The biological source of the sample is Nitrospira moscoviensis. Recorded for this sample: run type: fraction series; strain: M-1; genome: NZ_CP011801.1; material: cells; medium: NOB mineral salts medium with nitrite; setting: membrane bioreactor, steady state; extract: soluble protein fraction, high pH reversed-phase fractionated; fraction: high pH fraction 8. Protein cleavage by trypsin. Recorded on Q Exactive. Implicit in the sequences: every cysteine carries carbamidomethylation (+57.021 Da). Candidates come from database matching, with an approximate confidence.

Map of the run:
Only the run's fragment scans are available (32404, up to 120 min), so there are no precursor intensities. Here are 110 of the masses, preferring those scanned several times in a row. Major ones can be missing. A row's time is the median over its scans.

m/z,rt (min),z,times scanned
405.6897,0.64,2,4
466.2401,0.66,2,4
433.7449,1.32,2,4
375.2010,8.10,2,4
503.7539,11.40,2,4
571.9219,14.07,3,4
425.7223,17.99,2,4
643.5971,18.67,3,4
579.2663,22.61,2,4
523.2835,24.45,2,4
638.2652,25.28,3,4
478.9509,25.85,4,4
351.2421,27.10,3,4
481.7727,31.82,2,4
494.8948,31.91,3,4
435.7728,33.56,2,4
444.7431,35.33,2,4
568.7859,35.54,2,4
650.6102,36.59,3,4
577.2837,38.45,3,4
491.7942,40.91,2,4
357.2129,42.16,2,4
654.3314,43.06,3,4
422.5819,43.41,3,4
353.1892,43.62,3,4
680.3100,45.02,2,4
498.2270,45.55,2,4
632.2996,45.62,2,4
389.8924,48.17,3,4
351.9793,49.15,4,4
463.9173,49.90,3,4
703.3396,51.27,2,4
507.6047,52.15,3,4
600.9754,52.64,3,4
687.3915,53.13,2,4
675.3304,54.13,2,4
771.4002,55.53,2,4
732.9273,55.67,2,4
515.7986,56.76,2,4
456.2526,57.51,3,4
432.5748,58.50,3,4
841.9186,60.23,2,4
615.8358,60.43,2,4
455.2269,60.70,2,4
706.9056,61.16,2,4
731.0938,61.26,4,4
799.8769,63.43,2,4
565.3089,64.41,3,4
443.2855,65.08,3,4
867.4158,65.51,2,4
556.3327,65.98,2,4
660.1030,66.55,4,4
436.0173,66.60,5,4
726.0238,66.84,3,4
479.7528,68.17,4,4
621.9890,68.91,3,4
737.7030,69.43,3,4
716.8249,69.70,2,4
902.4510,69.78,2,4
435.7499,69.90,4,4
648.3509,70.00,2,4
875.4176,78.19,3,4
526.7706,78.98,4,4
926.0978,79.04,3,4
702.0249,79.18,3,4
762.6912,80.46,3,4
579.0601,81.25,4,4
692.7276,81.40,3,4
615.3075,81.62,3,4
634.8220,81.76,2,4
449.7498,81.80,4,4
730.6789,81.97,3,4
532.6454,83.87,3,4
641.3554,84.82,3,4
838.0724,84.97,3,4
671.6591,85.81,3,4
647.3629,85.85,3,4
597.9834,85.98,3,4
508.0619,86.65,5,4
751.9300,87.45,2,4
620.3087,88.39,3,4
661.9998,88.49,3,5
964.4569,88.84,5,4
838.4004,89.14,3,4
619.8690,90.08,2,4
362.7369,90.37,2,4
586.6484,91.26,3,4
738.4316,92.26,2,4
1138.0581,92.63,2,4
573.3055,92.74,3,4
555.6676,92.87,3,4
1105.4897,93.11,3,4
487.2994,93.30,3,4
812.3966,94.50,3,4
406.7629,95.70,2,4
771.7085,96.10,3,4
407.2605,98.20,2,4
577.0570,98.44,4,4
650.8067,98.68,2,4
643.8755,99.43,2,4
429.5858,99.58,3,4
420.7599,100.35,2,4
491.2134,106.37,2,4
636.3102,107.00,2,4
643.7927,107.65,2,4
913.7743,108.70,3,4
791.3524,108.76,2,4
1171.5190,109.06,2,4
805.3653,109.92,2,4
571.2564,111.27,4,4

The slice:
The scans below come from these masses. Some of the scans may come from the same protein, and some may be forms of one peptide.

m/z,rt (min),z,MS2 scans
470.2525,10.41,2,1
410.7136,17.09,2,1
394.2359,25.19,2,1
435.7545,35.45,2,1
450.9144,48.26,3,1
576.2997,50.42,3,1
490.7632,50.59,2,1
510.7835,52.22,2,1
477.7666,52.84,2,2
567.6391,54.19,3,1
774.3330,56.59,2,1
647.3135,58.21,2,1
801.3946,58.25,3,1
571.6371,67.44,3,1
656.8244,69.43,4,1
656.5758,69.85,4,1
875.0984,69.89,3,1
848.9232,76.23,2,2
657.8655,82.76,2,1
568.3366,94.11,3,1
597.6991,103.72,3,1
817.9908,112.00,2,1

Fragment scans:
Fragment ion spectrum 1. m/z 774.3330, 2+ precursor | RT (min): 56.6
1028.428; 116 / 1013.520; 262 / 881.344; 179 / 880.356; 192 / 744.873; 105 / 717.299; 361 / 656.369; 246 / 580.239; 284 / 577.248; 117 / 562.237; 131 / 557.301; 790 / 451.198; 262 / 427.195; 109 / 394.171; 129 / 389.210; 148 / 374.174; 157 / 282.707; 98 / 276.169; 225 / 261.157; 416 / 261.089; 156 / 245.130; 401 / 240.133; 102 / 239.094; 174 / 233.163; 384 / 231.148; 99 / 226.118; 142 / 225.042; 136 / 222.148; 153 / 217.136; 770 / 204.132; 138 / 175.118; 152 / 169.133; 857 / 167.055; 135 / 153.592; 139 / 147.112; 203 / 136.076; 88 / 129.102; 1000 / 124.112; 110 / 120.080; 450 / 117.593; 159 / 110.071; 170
Peptide: LMEFFYHESCGK
Est. probability: 99%
Protein: NADH-quinone oxidoreductase subunit F (nuoF, A0A0K2G7R9)
Peak assignments:
ion	m/z
immonium H	110.071
immonium F	120.080
y1-H2O	129.102
immonium Y	136.076
y1	147.112
y2	204.132
a2	217.136
b2	245.130
b3	374.174
y4	451.198
y5-H2O	562.237
y5	580.239
y6	717.299
y7	880.356
Looks chimeric with: LFFKEDIVPAGANK, charge 2, m/z 774.92; its peaks: b2 261.157, y4 389.210, y6 557.301, y7 656.369, y10 1013.520

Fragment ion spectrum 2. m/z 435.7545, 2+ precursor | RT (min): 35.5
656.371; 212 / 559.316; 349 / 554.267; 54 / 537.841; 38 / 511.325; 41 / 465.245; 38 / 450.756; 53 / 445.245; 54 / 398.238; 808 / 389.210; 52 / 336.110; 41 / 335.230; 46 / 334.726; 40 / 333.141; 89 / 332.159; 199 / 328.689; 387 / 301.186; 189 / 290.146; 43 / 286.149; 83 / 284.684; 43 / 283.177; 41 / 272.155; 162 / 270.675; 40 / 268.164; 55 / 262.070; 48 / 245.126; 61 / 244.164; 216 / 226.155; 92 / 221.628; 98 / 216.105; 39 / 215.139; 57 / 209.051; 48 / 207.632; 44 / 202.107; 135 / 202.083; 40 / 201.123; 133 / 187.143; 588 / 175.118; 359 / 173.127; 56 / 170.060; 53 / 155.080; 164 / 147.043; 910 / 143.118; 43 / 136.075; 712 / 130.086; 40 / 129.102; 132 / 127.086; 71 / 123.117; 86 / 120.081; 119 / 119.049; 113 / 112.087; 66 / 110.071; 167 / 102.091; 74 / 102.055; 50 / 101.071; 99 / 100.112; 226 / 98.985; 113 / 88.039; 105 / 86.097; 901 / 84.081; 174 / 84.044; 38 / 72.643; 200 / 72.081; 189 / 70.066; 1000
Peptide: TIPGLVDR
Est. probability: 99%
Protein: (Glutamate-ammonia-ligase) adenylyltransferase, subunit B (glnEb, A0A0K2G9U0)
Peak assignments:
ion	m/z
immonium P	70.066
immonium V	72.081
immonium L/I	86.097
immonium D	88.039
immonium R-NH3	112.087
y1	175.118
a2	187.143
b2	215.139
internal IPG	268.164
y2	290.146
y6²⁺	328.689
y3	389.210
y5	559.316
y6	656.371

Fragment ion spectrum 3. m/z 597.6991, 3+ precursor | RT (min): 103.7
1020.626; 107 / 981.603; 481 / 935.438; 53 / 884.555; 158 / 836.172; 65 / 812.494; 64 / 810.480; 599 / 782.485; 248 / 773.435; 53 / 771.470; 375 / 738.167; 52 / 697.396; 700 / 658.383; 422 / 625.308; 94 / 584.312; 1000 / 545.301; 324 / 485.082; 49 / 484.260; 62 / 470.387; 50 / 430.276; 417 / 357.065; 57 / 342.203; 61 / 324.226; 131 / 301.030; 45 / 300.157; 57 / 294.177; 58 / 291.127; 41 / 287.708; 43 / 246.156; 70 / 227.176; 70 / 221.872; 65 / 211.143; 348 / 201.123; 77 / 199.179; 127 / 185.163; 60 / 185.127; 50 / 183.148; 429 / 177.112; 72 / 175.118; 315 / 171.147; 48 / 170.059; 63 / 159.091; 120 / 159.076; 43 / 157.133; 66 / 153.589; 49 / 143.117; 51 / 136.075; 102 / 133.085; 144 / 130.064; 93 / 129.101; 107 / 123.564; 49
Peptide: RQLADILPLLLDAIAR
Est. probability: 99%
Protein: (Glutamate-ammonia-ligase) adenylyltransferase, subunit B (glnEb, A0A0K2G9U0)
Peak assignments:
ion	m/z
internal LA-CO	157.133
y1	175.118
internal LP-CO	183.148
internal LA	185.127
internal IL-CO	199.179
internal LP	211.143
internal IL	227.176
y2	246.156
internal LAD	300.157
internal ILP	324.226
internal DIL	342.203
y4	430.276
y5	545.301
b5	584.312
y6	658.383
b6	697.396
y7	771.470
a7	782.485
b7	810.480
y8	884.555
y9	981.603

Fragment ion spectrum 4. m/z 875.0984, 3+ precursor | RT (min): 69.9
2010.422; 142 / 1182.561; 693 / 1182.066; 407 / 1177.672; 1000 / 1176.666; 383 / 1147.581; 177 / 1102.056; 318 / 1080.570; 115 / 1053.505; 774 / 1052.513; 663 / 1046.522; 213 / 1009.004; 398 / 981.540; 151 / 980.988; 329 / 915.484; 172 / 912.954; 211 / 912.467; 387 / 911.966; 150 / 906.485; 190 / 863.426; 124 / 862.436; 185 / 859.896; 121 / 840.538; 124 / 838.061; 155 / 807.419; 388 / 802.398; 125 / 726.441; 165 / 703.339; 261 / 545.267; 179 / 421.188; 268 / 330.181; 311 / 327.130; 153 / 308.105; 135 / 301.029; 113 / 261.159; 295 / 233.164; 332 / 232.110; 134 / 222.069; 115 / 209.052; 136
Peptide: IFCVSGHVTRPGNYEVPMGVTFR
Est. probability: 90%
Protein: NADH-quinone oxidoreductase subunit F (nuoF, A0A0K2G7R9)
Peak assignments:
ion	m/z
a2	233.164
b2	261.159
b3	421.188
y7	807.419
y15²⁺	862.436
y8	906.485
y16²⁺	911.966
y18²⁺	1009.004
y19²⁺	1052.513
y20²⁺	1102.056
y21²⁺	1182.066
y21²⁺ iso1	1182.561

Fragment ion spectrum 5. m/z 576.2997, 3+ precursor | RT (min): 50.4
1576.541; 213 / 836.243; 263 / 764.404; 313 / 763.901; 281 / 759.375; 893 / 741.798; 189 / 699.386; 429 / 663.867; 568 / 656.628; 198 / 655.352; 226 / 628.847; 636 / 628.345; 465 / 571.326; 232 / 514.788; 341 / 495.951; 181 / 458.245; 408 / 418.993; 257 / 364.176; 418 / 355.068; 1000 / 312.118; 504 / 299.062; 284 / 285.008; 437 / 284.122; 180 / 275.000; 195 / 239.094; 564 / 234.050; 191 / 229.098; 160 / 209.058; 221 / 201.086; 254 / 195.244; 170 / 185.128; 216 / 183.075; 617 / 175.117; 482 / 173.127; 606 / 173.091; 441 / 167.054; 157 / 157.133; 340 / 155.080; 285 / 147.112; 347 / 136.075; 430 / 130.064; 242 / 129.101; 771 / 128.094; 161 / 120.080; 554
Peptide: EAEAANLIRPEAVGMR
Est. probability: 99%
Protein: NADH-quinone oxidoreductase subunit F (nuoF, A0A0K2G7R9)
Peak assignments:
ion	m/z
a2	173.091
y1	175.117
b2-H2O	183.075
b2	201.086
b3-H2O	312.118
y8²⁺	458.245
y9²⁺	514.788
y10²⁺	571.326
y11²⁺	628.345
y11²⁺ iso1	628.847
y12-NH3²⁺	655.352
y12²⁺	663.867
y13²⁺	699.386
y7	759.375
y14²⁺	763.901
y14²⁺ iso1	764.404

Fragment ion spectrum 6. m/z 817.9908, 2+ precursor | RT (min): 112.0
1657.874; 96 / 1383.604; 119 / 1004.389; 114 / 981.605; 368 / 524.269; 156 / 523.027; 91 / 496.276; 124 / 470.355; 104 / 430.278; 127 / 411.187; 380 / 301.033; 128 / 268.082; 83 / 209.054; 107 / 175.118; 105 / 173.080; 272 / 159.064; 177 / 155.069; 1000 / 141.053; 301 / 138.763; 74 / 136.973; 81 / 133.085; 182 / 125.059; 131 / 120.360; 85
Relative to scan 3, the neutral mass is about 156.11 Da lighter. The peaks in common include that scan's y1, y4 and y9.
Peptide: QLADILPLLLDAIAR
Est. probability: 60%
Protein: (Glutamate-ammonia-ligase) adenylyltransferase, subunit B (glnEb, A0A0K2G9U0), if the peptide is right
Peak assignments:
ion	m/z
y1	175.118
b4-NH3	411.187
y4	430.278
b5-NH3	524.269
y9	981.605

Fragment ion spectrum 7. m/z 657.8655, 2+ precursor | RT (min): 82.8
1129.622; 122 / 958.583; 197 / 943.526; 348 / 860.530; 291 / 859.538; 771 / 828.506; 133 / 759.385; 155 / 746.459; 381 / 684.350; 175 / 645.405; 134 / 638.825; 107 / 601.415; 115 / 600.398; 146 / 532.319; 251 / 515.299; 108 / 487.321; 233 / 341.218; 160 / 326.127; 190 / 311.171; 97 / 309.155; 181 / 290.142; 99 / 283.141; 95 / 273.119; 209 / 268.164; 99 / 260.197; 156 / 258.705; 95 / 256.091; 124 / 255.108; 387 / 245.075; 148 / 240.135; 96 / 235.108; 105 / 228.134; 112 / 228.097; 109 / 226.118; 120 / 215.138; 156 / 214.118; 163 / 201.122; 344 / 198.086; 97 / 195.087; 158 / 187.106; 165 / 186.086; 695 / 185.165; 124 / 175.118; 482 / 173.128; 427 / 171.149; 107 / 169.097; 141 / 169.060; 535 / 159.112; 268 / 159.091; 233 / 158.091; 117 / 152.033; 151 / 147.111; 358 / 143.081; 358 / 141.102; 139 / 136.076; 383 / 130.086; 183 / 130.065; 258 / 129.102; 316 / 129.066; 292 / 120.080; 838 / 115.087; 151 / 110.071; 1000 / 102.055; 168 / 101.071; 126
Peptide: GQSVDEVLNLLK
Est. probability: 99%
Protein: Methyltransferase FkbM domain-containing protein (NITMOv2_3503, A0A0K2GG09)
Peak assignments:
ion	m/z
immonium Q	101.071
immonium E	102.055
y1-H2O	129.102
y1-NH3	130.086
y1	147.111
a2	158.091
b2-NH3	169.060
b2	186.086
b3-H2O	255.108
b3-NH3	256.091
y2	260.197
b3	273.119
internal LNL	341.218
y4	487.321
y5	600.398
y7	828.506
y8	943.526
y10	1129.622
Looks chimeric with: AAAGSVLTLPIFR, charge 2, m/z 658.39; its peaks: b2 143.081, y1 175.118, b3 214.118, y4 532.319, y5 645.405, y7 859.538

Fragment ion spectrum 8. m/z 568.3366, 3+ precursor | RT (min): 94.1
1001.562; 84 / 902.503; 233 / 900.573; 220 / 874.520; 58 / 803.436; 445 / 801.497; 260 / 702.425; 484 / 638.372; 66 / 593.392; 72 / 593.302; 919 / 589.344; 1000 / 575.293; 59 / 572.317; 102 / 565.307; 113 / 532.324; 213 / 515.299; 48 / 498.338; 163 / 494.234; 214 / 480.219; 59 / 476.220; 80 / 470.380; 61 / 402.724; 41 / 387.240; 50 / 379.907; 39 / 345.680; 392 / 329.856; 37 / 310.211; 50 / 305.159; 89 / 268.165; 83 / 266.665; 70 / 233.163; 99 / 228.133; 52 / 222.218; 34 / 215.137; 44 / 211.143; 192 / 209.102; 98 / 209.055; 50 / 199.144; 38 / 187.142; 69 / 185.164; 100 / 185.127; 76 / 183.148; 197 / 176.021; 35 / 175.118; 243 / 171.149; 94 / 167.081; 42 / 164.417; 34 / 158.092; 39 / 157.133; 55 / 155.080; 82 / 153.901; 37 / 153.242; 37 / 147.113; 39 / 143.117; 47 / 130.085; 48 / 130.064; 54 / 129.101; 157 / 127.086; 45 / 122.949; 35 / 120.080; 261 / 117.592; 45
Peptide: HAGIDVPIVVLGPLFR
Est. probability: 99%
Protein: Alanine racemase (alr, A0A0K2GBC5)
Peak assignments:
ion	m/z
immonium F	120.080
internal GP-CO	127.086
internal GP	155.080
y1-NH3	158.092
internal VV-CO	171.149
y1	175.118
internal PI-CO	183.148
internal VV	199.144
b2	209.102
internal PI	211.143
y4²⁺	266.665
internal LGP	268.165
y2-NH3	305.159
internal VPI	310.211
b7²⁺	345.680
b5-H2O	476.220
b5	494.234
y4-NH3	515.299
y4	532.324
a6	565.307
y5-NH3	572.317
b6-H2O	575.293
y5	589.344
b6	593.302
y6	702.425
y7	801.497
b8	803.436
y8	900.573
b9	902.503
b10	1001.562

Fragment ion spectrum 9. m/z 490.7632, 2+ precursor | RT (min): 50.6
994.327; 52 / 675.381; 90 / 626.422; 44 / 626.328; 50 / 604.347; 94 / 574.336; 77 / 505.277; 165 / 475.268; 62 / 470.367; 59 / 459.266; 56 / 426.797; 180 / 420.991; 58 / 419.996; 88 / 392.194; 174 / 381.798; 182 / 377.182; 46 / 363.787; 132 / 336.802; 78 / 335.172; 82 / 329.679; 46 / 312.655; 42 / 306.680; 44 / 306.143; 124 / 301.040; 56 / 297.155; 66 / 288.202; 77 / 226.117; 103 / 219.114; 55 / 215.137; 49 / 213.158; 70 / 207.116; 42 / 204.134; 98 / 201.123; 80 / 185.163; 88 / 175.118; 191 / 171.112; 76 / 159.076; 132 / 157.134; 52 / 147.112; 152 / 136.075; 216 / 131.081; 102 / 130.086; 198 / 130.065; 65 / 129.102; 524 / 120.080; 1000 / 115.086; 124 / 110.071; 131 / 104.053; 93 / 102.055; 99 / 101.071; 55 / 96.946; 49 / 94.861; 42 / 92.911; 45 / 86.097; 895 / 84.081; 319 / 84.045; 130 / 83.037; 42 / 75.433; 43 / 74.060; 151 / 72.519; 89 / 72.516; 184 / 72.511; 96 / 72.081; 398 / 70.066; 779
Peptide: TGFAVIGMGK
Est. probability: 99%
Protein: (Glutamate-ammonia-ligase) adenylyltransferase, subunit B (glnEb, A0A0K2G9U0)
Peak assignments:
ion	m/z
immonium V	72.081
a1	74.060
immonium K-NH3	84.081
immonium L/I	86.097
immonium M	104.053
immonium F	120.080
y1-H2O	129.102
y1-NH3	130.086
a2	131.081
y1	147.112
b2	159.076
internal AV	171.112
internal VI-CO	185.163
y2	204.134
internal VI	213.158
internal FA	219.114
b3	306.143
y7-NH3²⁺	329.679
y3	335.172
b4	377.182
y4	392.194
y5	505.277
y6	604.347
y7	675.381

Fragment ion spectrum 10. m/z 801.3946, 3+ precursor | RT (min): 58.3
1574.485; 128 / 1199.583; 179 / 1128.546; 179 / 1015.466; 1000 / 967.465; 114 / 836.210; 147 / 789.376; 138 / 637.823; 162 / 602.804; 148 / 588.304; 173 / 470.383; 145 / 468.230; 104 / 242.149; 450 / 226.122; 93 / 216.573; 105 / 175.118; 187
Peptide: LQMVHDLQTHALPEGGEELER
Est. probability: 90%
Protein: (Glutamate-ammonia-ligase) adenylyltransferase, subunit B (glnEb, A0A0K2G9U0)
Peak assignments:
ion	m/z
y1	175.118
b2	242.149
b11²⁺	637.823
y7	789.376
y9	1015.466
y10	1128.546
y11	1199.583

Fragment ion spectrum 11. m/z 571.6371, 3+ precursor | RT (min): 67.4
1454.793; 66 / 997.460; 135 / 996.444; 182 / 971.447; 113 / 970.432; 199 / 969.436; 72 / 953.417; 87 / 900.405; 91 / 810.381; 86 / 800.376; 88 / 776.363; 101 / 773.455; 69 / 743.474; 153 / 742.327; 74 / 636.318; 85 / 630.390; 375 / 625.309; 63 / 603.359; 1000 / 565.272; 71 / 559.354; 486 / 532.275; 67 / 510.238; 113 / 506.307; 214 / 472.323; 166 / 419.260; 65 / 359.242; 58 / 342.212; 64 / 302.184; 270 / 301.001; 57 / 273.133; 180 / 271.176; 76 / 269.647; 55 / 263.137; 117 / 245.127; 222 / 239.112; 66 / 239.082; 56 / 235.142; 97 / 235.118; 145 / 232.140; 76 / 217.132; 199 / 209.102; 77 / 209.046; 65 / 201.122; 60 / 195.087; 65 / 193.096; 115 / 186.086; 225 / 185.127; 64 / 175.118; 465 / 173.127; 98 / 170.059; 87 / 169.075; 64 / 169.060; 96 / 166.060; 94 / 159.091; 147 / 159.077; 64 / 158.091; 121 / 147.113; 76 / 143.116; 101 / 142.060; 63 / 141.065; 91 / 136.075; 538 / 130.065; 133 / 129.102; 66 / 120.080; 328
Peptide: ANAYGHGAVEIASALIR
Est. probability: 90%
Protein: Alanine racemase (alr, A0A0K2GBC5)
Peak assignments:
ion	m/z
immonium Y	136.075
a2	158.091
b2-NH3	169.060
y1	175.118
b2	186.086
b3-H2O	239.112
y2-NH3	271.176
y4	472.323
y5	559.354
y6	630.390
b8	742.327
y7	743.474
b10	970.432
Looks chimeric with: GYPHGLQGEGIPFLAR, charge 3, m/z 571.30; its peaks: y4 506.307, y5 603.359, b6 625.309, b8 810.381, b10 996.444

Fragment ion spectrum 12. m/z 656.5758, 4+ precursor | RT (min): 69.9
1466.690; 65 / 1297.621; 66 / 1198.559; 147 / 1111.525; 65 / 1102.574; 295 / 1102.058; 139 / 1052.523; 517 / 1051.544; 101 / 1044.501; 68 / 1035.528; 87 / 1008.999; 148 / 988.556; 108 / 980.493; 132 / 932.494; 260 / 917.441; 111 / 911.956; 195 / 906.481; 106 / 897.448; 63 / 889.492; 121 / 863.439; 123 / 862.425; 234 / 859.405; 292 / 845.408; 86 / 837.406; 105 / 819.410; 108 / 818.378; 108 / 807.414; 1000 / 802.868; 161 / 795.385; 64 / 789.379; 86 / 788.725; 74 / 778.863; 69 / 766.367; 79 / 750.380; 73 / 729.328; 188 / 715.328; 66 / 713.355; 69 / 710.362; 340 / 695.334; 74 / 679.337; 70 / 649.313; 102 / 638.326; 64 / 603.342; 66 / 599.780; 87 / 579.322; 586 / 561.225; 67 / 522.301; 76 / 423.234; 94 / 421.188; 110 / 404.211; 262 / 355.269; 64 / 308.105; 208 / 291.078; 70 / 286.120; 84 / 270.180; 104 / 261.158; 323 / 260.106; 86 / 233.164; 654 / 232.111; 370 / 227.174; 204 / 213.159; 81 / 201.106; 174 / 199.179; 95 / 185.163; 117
The same neutral mass as scan 4, in a different charge state and at about the same time. Shared peaks include that scan's b3, y7, y8, y15²⁺, y16²⁺, y18²⁺, y19²⁺ and y20²⁺.
Peptide: IFCVSGHVTRPGNYEVPMGVTFR
Est. probability: 99%
Protein: NADH-quinone oxidoreductase subunit F (nuoF, A0A0K2G7R9)
Peak assignments:
ion	m/z
internal CV-CO	232.111
a2	233.164
internal CV	260.106
b2	261.158
internal PMG	286.120
internal FC	308.105
y7²⁺	404.211
b3	421.188
y3	423.234
y4	522.301
internal PGNYE	561.225
y5	579.322
y6	710.362
b13²⁺	713.355
y7	807.414
y22³⁺	837.406
b15²⁺	859.405
y15²⁺	862.425
y8	906.481
y16²⁺	911.956
y17²⁺	980.493
y18²⁺	1008.999
y9	1035.528
y19²⁺	1052.523
y20²⁺	1102.058
y13	1466.690

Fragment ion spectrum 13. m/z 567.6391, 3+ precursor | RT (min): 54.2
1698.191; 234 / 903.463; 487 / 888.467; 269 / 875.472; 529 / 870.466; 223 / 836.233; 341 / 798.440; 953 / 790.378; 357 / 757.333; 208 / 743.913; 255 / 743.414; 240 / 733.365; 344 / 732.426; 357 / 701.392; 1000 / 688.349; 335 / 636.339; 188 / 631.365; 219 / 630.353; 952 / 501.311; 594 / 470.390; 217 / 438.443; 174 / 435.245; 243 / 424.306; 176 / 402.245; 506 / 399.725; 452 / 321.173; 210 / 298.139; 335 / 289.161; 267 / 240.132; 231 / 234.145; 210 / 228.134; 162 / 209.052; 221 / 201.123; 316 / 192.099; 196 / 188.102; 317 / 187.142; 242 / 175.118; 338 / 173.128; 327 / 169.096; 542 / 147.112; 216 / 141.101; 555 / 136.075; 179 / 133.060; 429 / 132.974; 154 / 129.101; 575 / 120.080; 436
Peptide: NTFVRN(+0.98)GIPAEVINR
Est. probability: 95%
Protein: Methyltransferase FkbM domain-containing protein (NITMOv2_3503, A0A0K2GG09)
Peak assignments:
ion	m/z
immonium F	120.080
internal PA-CO	141.101
internal PA	169.096
y1	175.118
a2	188.102
internal IN	228.134
y2	289.161
internal PAE	298.139
y7²⁺	399.725
y3	402.245
y4	501.311
y5	630.353
y6	701.392
b6	733.365
y13²⁺	743.414
y13²⁺ iso1	743.913
b7	790.378
y7	798.440
a8	875.472
b8	903.463

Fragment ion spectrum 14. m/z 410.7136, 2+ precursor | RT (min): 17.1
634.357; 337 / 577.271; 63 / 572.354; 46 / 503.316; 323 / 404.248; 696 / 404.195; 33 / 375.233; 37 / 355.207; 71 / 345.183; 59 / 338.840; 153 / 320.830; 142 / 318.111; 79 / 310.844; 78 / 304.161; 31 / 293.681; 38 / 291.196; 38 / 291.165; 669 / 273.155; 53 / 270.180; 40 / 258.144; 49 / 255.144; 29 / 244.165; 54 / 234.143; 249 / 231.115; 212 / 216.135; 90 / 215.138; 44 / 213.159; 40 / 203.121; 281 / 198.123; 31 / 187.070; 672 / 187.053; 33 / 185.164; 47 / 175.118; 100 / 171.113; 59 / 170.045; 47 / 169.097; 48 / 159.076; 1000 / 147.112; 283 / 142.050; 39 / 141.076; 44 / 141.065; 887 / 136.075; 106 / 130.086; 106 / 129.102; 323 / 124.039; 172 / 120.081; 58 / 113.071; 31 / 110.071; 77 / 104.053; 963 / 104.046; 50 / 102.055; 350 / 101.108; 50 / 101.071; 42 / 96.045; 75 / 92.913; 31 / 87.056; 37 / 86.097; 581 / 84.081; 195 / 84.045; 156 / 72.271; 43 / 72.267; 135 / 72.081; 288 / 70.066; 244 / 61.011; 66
Peptide: GEMVLGSK
Est. probability: 99%
Protein: NADH-quinone oxidoreductase subunit F (nuoF, A0A0K2G7R9)
Peak assignments:
ion	m/z
immonium V	72.081
immonium E-H2O	84.045
immonium K-NH3	84.081
immonium L/I	86.097
immonium K	101.108
immonium E	102.055
immonium M	104.053
y1-H2O	129.102
y1-NH3	130.086
y1	147.112
a2	159.076
internal LG	171.113
internal VL-CO	185.164
b2	187.070
internal MV-CO	203.121
internal VL	213.159
y2-H2O	216.135
internal MV	231.115
y2	234.143
internal LGS	258.144
internal VLG	270.180
y3-H2O	273.155
y3	291.165
b3	318.111
y4	404.248
y5	503.316
y6	634.357

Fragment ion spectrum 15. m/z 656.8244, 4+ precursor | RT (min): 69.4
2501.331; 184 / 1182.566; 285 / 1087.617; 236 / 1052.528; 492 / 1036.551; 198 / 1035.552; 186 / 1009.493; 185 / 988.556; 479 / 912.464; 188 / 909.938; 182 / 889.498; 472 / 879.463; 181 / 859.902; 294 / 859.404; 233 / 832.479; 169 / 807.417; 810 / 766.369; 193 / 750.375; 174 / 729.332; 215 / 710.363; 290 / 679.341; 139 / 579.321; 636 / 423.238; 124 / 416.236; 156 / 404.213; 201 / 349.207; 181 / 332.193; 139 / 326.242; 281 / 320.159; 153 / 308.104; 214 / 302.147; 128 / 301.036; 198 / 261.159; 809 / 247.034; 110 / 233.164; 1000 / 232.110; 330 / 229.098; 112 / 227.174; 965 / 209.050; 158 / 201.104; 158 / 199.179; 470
Relative to scan 12, this peptide measures about 0.99 Da heavier. Recurring here: that scan's b2, y3, y5, y6, y7 and y7²⁺. Moved by the same mass, divided by the ion's charge: scan 12's b15²⁺ to 859.902, y16²⁺ to 912.464, y18²⁺ to 1009.493.
Peptide: IFCVSGHVTRPGN(+0.98)YEVPMGVTFR
Est. probability: 55%
Other candidates: IFCVSGHVTRPGNYEVPMGVTFR with an M+1 precursor (25%)
Protein: NADH-quinone oxidoreductase subunit F (nuoF, A0A0K2G7R9)
Peak assignments, assuming the first:
ion	m/z
a2	233.164
b2	261.159
y7²⁺	404.213
y3	423.238
y5	579.321
y6	710.363
y7	807.417
b15²⁺	859.902
y16²⁺	912.464
y18²⁺	1009.493
y21²⁺	1182.566

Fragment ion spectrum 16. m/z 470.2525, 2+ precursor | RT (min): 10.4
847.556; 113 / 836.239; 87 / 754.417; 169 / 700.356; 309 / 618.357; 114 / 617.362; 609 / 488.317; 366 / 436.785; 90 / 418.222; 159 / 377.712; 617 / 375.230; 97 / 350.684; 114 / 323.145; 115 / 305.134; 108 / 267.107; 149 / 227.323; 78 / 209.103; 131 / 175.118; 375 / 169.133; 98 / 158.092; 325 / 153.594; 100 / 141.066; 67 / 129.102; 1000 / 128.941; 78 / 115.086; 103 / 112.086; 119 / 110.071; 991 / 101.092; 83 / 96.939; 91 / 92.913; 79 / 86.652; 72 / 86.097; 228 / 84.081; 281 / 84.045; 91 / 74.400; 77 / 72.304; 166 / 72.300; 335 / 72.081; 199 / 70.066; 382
Peptide: NAHEILSR
Est. probability: 99%
Protein: Methyltransferase FkbM domain-containing protein (NITMOv2_3503, A0A0K2GG09)
Peak assignments:
ion	m/z
immonium E-H2O	84.045
immonium L/I	86.097
immonium H	110.071
immonium R-NH3	112.086
a2	158.092
y1	175.118
internal AH	209.103
internal HE	267.107
b3-H2O	305.134
b3	323.145
y3	375.230
y6²⁺	377.712
y4	488.317
y5	617.362
y6	754.417

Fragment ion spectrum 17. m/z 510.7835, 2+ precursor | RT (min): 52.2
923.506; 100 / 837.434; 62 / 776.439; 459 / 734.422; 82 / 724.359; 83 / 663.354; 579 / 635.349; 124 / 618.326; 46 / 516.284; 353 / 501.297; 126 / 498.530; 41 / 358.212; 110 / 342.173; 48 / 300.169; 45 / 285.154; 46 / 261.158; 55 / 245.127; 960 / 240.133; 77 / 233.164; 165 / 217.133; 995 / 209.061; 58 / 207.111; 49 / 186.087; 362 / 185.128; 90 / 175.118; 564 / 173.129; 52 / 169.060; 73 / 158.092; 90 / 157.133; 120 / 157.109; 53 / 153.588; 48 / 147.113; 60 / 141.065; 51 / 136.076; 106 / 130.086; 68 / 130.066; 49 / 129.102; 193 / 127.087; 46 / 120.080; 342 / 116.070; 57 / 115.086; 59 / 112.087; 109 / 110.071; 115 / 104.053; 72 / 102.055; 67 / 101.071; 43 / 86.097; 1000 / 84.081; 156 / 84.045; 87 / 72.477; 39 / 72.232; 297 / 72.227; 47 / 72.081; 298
Peptide: PFIFGAAAAR
Est. probability: 99%
Protein: (Glutamate-ammonia-ligase) adenylyltransferase, subunit B (glnEb, A0A0K2G9U0)
Peak assignments:
ion	m/z
immonium L/I	86.097
immonium R-NH3	112.087
immonium F	120.080
y1-H2O	157.109
y1-NH3	158.092
y1	175.118
a2	217.133
internal FI-CO	233.164
b2	245.127
internal FI	261.158
internal AAAA	285.154
y3-NH3	300.169
b3	358.212
y6	516.284
y7	663.354
y8	776.439
y9	923.506

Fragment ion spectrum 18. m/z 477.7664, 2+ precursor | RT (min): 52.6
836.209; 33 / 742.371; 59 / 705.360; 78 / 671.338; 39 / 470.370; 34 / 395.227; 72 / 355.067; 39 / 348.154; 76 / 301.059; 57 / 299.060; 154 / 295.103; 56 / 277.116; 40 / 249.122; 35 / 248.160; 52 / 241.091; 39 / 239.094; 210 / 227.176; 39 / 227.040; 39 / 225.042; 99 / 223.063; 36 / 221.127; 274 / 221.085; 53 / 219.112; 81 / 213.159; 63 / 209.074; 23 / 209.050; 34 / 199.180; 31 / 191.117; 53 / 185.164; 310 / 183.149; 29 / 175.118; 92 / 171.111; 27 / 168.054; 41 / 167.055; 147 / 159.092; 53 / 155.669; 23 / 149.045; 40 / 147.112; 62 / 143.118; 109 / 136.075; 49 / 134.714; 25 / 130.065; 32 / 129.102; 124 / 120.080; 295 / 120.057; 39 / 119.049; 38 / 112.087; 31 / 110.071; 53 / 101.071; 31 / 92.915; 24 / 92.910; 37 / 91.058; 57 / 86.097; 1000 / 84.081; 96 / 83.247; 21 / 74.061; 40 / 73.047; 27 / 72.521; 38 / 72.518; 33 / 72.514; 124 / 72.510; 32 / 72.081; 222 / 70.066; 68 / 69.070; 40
Peptide: IVAFEFTK
Est. probability: 99%
Protein: Methyltransferase FkbM domain-containing protein (NITMOv2_3503, A0A0K2GG09)
Peak assignments:
ion	m/z
immonium V	72.081
immonium T	74.061
immonium K-NH3	84.081
immonium L/I	86.097
immonium F	120.080
y1-H2O	129.102
internal VA-CO	143.118
y1	147.112
internal VA	171.111
a2	185.164
internal AF-CO	191.117
b2	213.159
internal AF	219.112
internal FT-CO	221.127
y2	248.160
internal FT	249.122
internal FE	277.116
internal AFE	348.154
y3	395.227
y5	671.338
y6	742.371

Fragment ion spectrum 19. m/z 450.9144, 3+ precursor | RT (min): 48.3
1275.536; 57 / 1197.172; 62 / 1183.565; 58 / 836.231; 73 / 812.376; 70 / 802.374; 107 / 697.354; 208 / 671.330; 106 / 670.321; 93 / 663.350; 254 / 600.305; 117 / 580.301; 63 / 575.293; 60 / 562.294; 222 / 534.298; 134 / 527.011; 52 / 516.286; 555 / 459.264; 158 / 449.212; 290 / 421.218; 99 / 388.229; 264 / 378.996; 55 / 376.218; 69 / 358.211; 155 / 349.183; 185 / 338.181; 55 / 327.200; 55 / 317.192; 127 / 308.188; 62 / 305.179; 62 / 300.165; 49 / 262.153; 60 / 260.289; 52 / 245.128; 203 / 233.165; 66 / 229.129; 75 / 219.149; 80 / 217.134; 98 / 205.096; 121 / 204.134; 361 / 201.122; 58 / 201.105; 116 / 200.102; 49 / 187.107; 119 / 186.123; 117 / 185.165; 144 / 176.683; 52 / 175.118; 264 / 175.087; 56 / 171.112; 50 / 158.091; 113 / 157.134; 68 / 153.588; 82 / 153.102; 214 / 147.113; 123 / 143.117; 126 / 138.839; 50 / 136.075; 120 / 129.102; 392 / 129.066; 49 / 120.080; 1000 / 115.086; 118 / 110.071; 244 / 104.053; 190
Against scan 17, the neutral mass is about 330.17 Da heavier. The peaks in common include that scan's y1, y6 and y7. Shifted by that mass: that scan's b2 to 575.293 (b5 here).
Peptide: MAKPFIFGAAAAR
Est. probability: 99%
Protein: (Glutamate-ammonia-ligase) adenylyltransferase, subunit B (glnEb, A0A0K2G9U0)
Peak assignments:
ion	m/z
immonium M	104.053
immonium F	120.080
y1-NH3	158.091
a2	175.087
y1	175.118
internal GAA	200.102
y2-NH3	229.129
y3-NH3	300.165
y3	317.192
internal PFI	358.211
y4	388.229
y5	459.264
y6	516.286
b5	575.293
b12-NH3²⁺	580.301
y7	663.350

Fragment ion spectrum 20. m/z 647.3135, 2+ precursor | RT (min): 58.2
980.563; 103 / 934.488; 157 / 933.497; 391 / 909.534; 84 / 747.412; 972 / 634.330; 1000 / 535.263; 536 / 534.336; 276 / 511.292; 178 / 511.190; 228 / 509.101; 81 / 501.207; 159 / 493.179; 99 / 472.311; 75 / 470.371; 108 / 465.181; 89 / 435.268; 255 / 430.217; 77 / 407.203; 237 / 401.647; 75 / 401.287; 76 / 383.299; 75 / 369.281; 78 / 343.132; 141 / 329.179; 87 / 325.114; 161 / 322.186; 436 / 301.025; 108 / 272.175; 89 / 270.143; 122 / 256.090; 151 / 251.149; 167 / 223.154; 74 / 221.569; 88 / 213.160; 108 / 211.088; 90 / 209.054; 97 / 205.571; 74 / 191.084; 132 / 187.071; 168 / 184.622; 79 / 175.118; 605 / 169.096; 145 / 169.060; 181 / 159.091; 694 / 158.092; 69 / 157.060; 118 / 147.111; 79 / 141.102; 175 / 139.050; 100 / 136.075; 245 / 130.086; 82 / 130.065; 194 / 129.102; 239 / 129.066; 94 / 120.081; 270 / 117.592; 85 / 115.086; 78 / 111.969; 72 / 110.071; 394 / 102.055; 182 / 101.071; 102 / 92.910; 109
Peptide: EGSSWLVQTMR
Est. probability: 99%
Protein: NADH-quinone oxidoreductase subunit F (nuoF, A0A0K2G7R9)
Peak assignments:
ion	m/z
immonium Q	101.071
a1	102.055
y1-NH3	158.092
immonium W	159.091
b2-H2O	169.060
y1	175.118
b2	187.071
internal LV	213.160
b3-H2O	256.090
internal VQT	329.179
y3	407.203
y4	535.263
y5	634.330
y6	747.412
y7	933.497

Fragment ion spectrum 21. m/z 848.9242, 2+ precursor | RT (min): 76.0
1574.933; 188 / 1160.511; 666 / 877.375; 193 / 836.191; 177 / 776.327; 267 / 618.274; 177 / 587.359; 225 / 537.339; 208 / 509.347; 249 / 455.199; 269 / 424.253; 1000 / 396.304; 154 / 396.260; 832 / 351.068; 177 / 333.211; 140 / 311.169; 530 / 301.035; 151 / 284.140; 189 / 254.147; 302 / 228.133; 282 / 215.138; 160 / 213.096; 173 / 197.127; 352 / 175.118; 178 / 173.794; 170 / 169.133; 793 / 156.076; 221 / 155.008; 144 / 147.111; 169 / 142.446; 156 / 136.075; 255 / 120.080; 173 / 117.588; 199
Peptide: unassigned

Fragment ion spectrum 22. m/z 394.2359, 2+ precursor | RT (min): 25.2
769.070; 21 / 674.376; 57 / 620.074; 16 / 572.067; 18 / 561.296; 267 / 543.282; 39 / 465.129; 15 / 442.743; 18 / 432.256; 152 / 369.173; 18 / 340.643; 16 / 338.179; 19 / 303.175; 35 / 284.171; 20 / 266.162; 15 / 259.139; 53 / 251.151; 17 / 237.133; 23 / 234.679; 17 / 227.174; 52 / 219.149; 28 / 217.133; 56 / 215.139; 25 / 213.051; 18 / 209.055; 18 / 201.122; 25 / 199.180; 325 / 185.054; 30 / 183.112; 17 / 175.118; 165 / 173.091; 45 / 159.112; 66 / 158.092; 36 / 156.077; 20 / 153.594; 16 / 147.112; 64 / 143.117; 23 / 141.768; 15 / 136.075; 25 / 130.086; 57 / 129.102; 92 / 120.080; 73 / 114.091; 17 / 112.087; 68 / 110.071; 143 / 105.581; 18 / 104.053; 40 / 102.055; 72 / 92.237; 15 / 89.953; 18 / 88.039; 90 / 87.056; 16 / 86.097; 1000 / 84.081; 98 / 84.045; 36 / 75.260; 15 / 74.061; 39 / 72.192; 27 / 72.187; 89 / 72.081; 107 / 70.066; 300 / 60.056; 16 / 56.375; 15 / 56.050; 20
Peptide: LLEGVTR
Est. probability: 99%
Protein: (Glutamate-ammonia-ligase) adenylyltransferase, subunit B (glnEb, A0A0K2G9U0)
Peak assignments:
ion	m/z
immonium V	72.081
immonium T	74.061
immonium E-H2O	84.045
immonium L/I	86.097
immonium E	102.055
immonium R-NH3	112.087
y1-NH3	158.092
y1	175.118
internal VT-H2O	183.112
a2	199.180
internal VT	201.122
b2	227.174
y2-NH3	259.139
y4	432.256
y5-H2O	543.282
y5	561.296
y6	674.376

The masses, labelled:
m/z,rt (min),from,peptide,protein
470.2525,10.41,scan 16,NAHEILSR,Methyltransferase FkbM domain-containing protein (A0A0K2GG09)
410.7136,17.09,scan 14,GEMVLGSK,nuoF
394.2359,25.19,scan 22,LLEGVTR,glnEb
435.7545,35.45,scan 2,TIPGLVDR,glnEb
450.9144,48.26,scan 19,MAKPFIFGAAAAR,glnEb
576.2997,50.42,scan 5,EAEAANLIRPEAVGMR,nuoF
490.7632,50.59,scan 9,TGFAVIGMGK,glnEb
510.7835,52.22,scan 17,PFIFGAAAAR,glnEb
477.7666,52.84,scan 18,IVAFEFTK,Methyltransferase FkbM domain-containing protein (A0A0K2GG09)
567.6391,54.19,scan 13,NTFVRN(+0.98)GIPAEVINR,Methyltransferase FkbM domain-containing protein (A0A0K2GG09)
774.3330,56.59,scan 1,LMEFFYHESCGK,nuoF
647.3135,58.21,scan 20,EGSSWLVQTMR,nuoF
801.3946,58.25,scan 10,LQMVHDLQTHALPEGGEELER,glnEb
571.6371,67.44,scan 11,ANAYGHGAVEIASALIR,alr
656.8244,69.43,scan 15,IFCVSGHVTRPGN(+0.98)YEVPMGVTFR (uncertain),nuoF
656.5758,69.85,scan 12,IFCVSGHVTRPGNYEVPMGVTFR,nuoF
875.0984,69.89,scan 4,IFCVSGHVTRPGNYEVPMGVTFR,nuoF
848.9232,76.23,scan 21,unknown,-
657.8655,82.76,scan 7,GQSVDEVLNLLK,Methyltransferase FkbM domain-containing protein (A0A0K2GG09)
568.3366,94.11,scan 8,HAGIDVPIVVLGPLFR,alr
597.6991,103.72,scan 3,RQLADILPLLLDAIAR,glnEb
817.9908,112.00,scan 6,QLADILPLLLDAIAR (uncertain),"glnEb, if the peptide is right"

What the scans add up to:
- Scans 1, 4, 5, 12, 14, 15 and 20: 5 peptides of NADH-quinone oxidoreductase subunit F (nuoF, A0A0K2G7R9). These scans cover residues 128-135, 244-266, 337-348, 354-364 and 419-434 of its 435 residues.
- Scans 2, 3, 9, 10, 17, 19 and 22: 7 peptides of (Glutamate-ammonia-ligase) adenylyltransferase, subunit B (glnEb, A0A0K2G9U0). These scans cover residues 69-84, 98-104, 248-257, 382-394, 452-459 and 496-516 of its 574 residues. Scan 6 may belong here too.
- Scans 7, 13, 16 and 18: 4 peptides of Methyltransferase FkbM domain-containing protein (NITMOv2_3503, A0A0K2GG09). These scans cover residues 96-103, 111-125, 178-185 and 202-213 of its 232 residues.
- Scans 8 and 11: 2 peptides of Alanine racemase (alr, A0A0K2GBC5). These scans cover residues 42-58 and 77-92 of its 386 residues.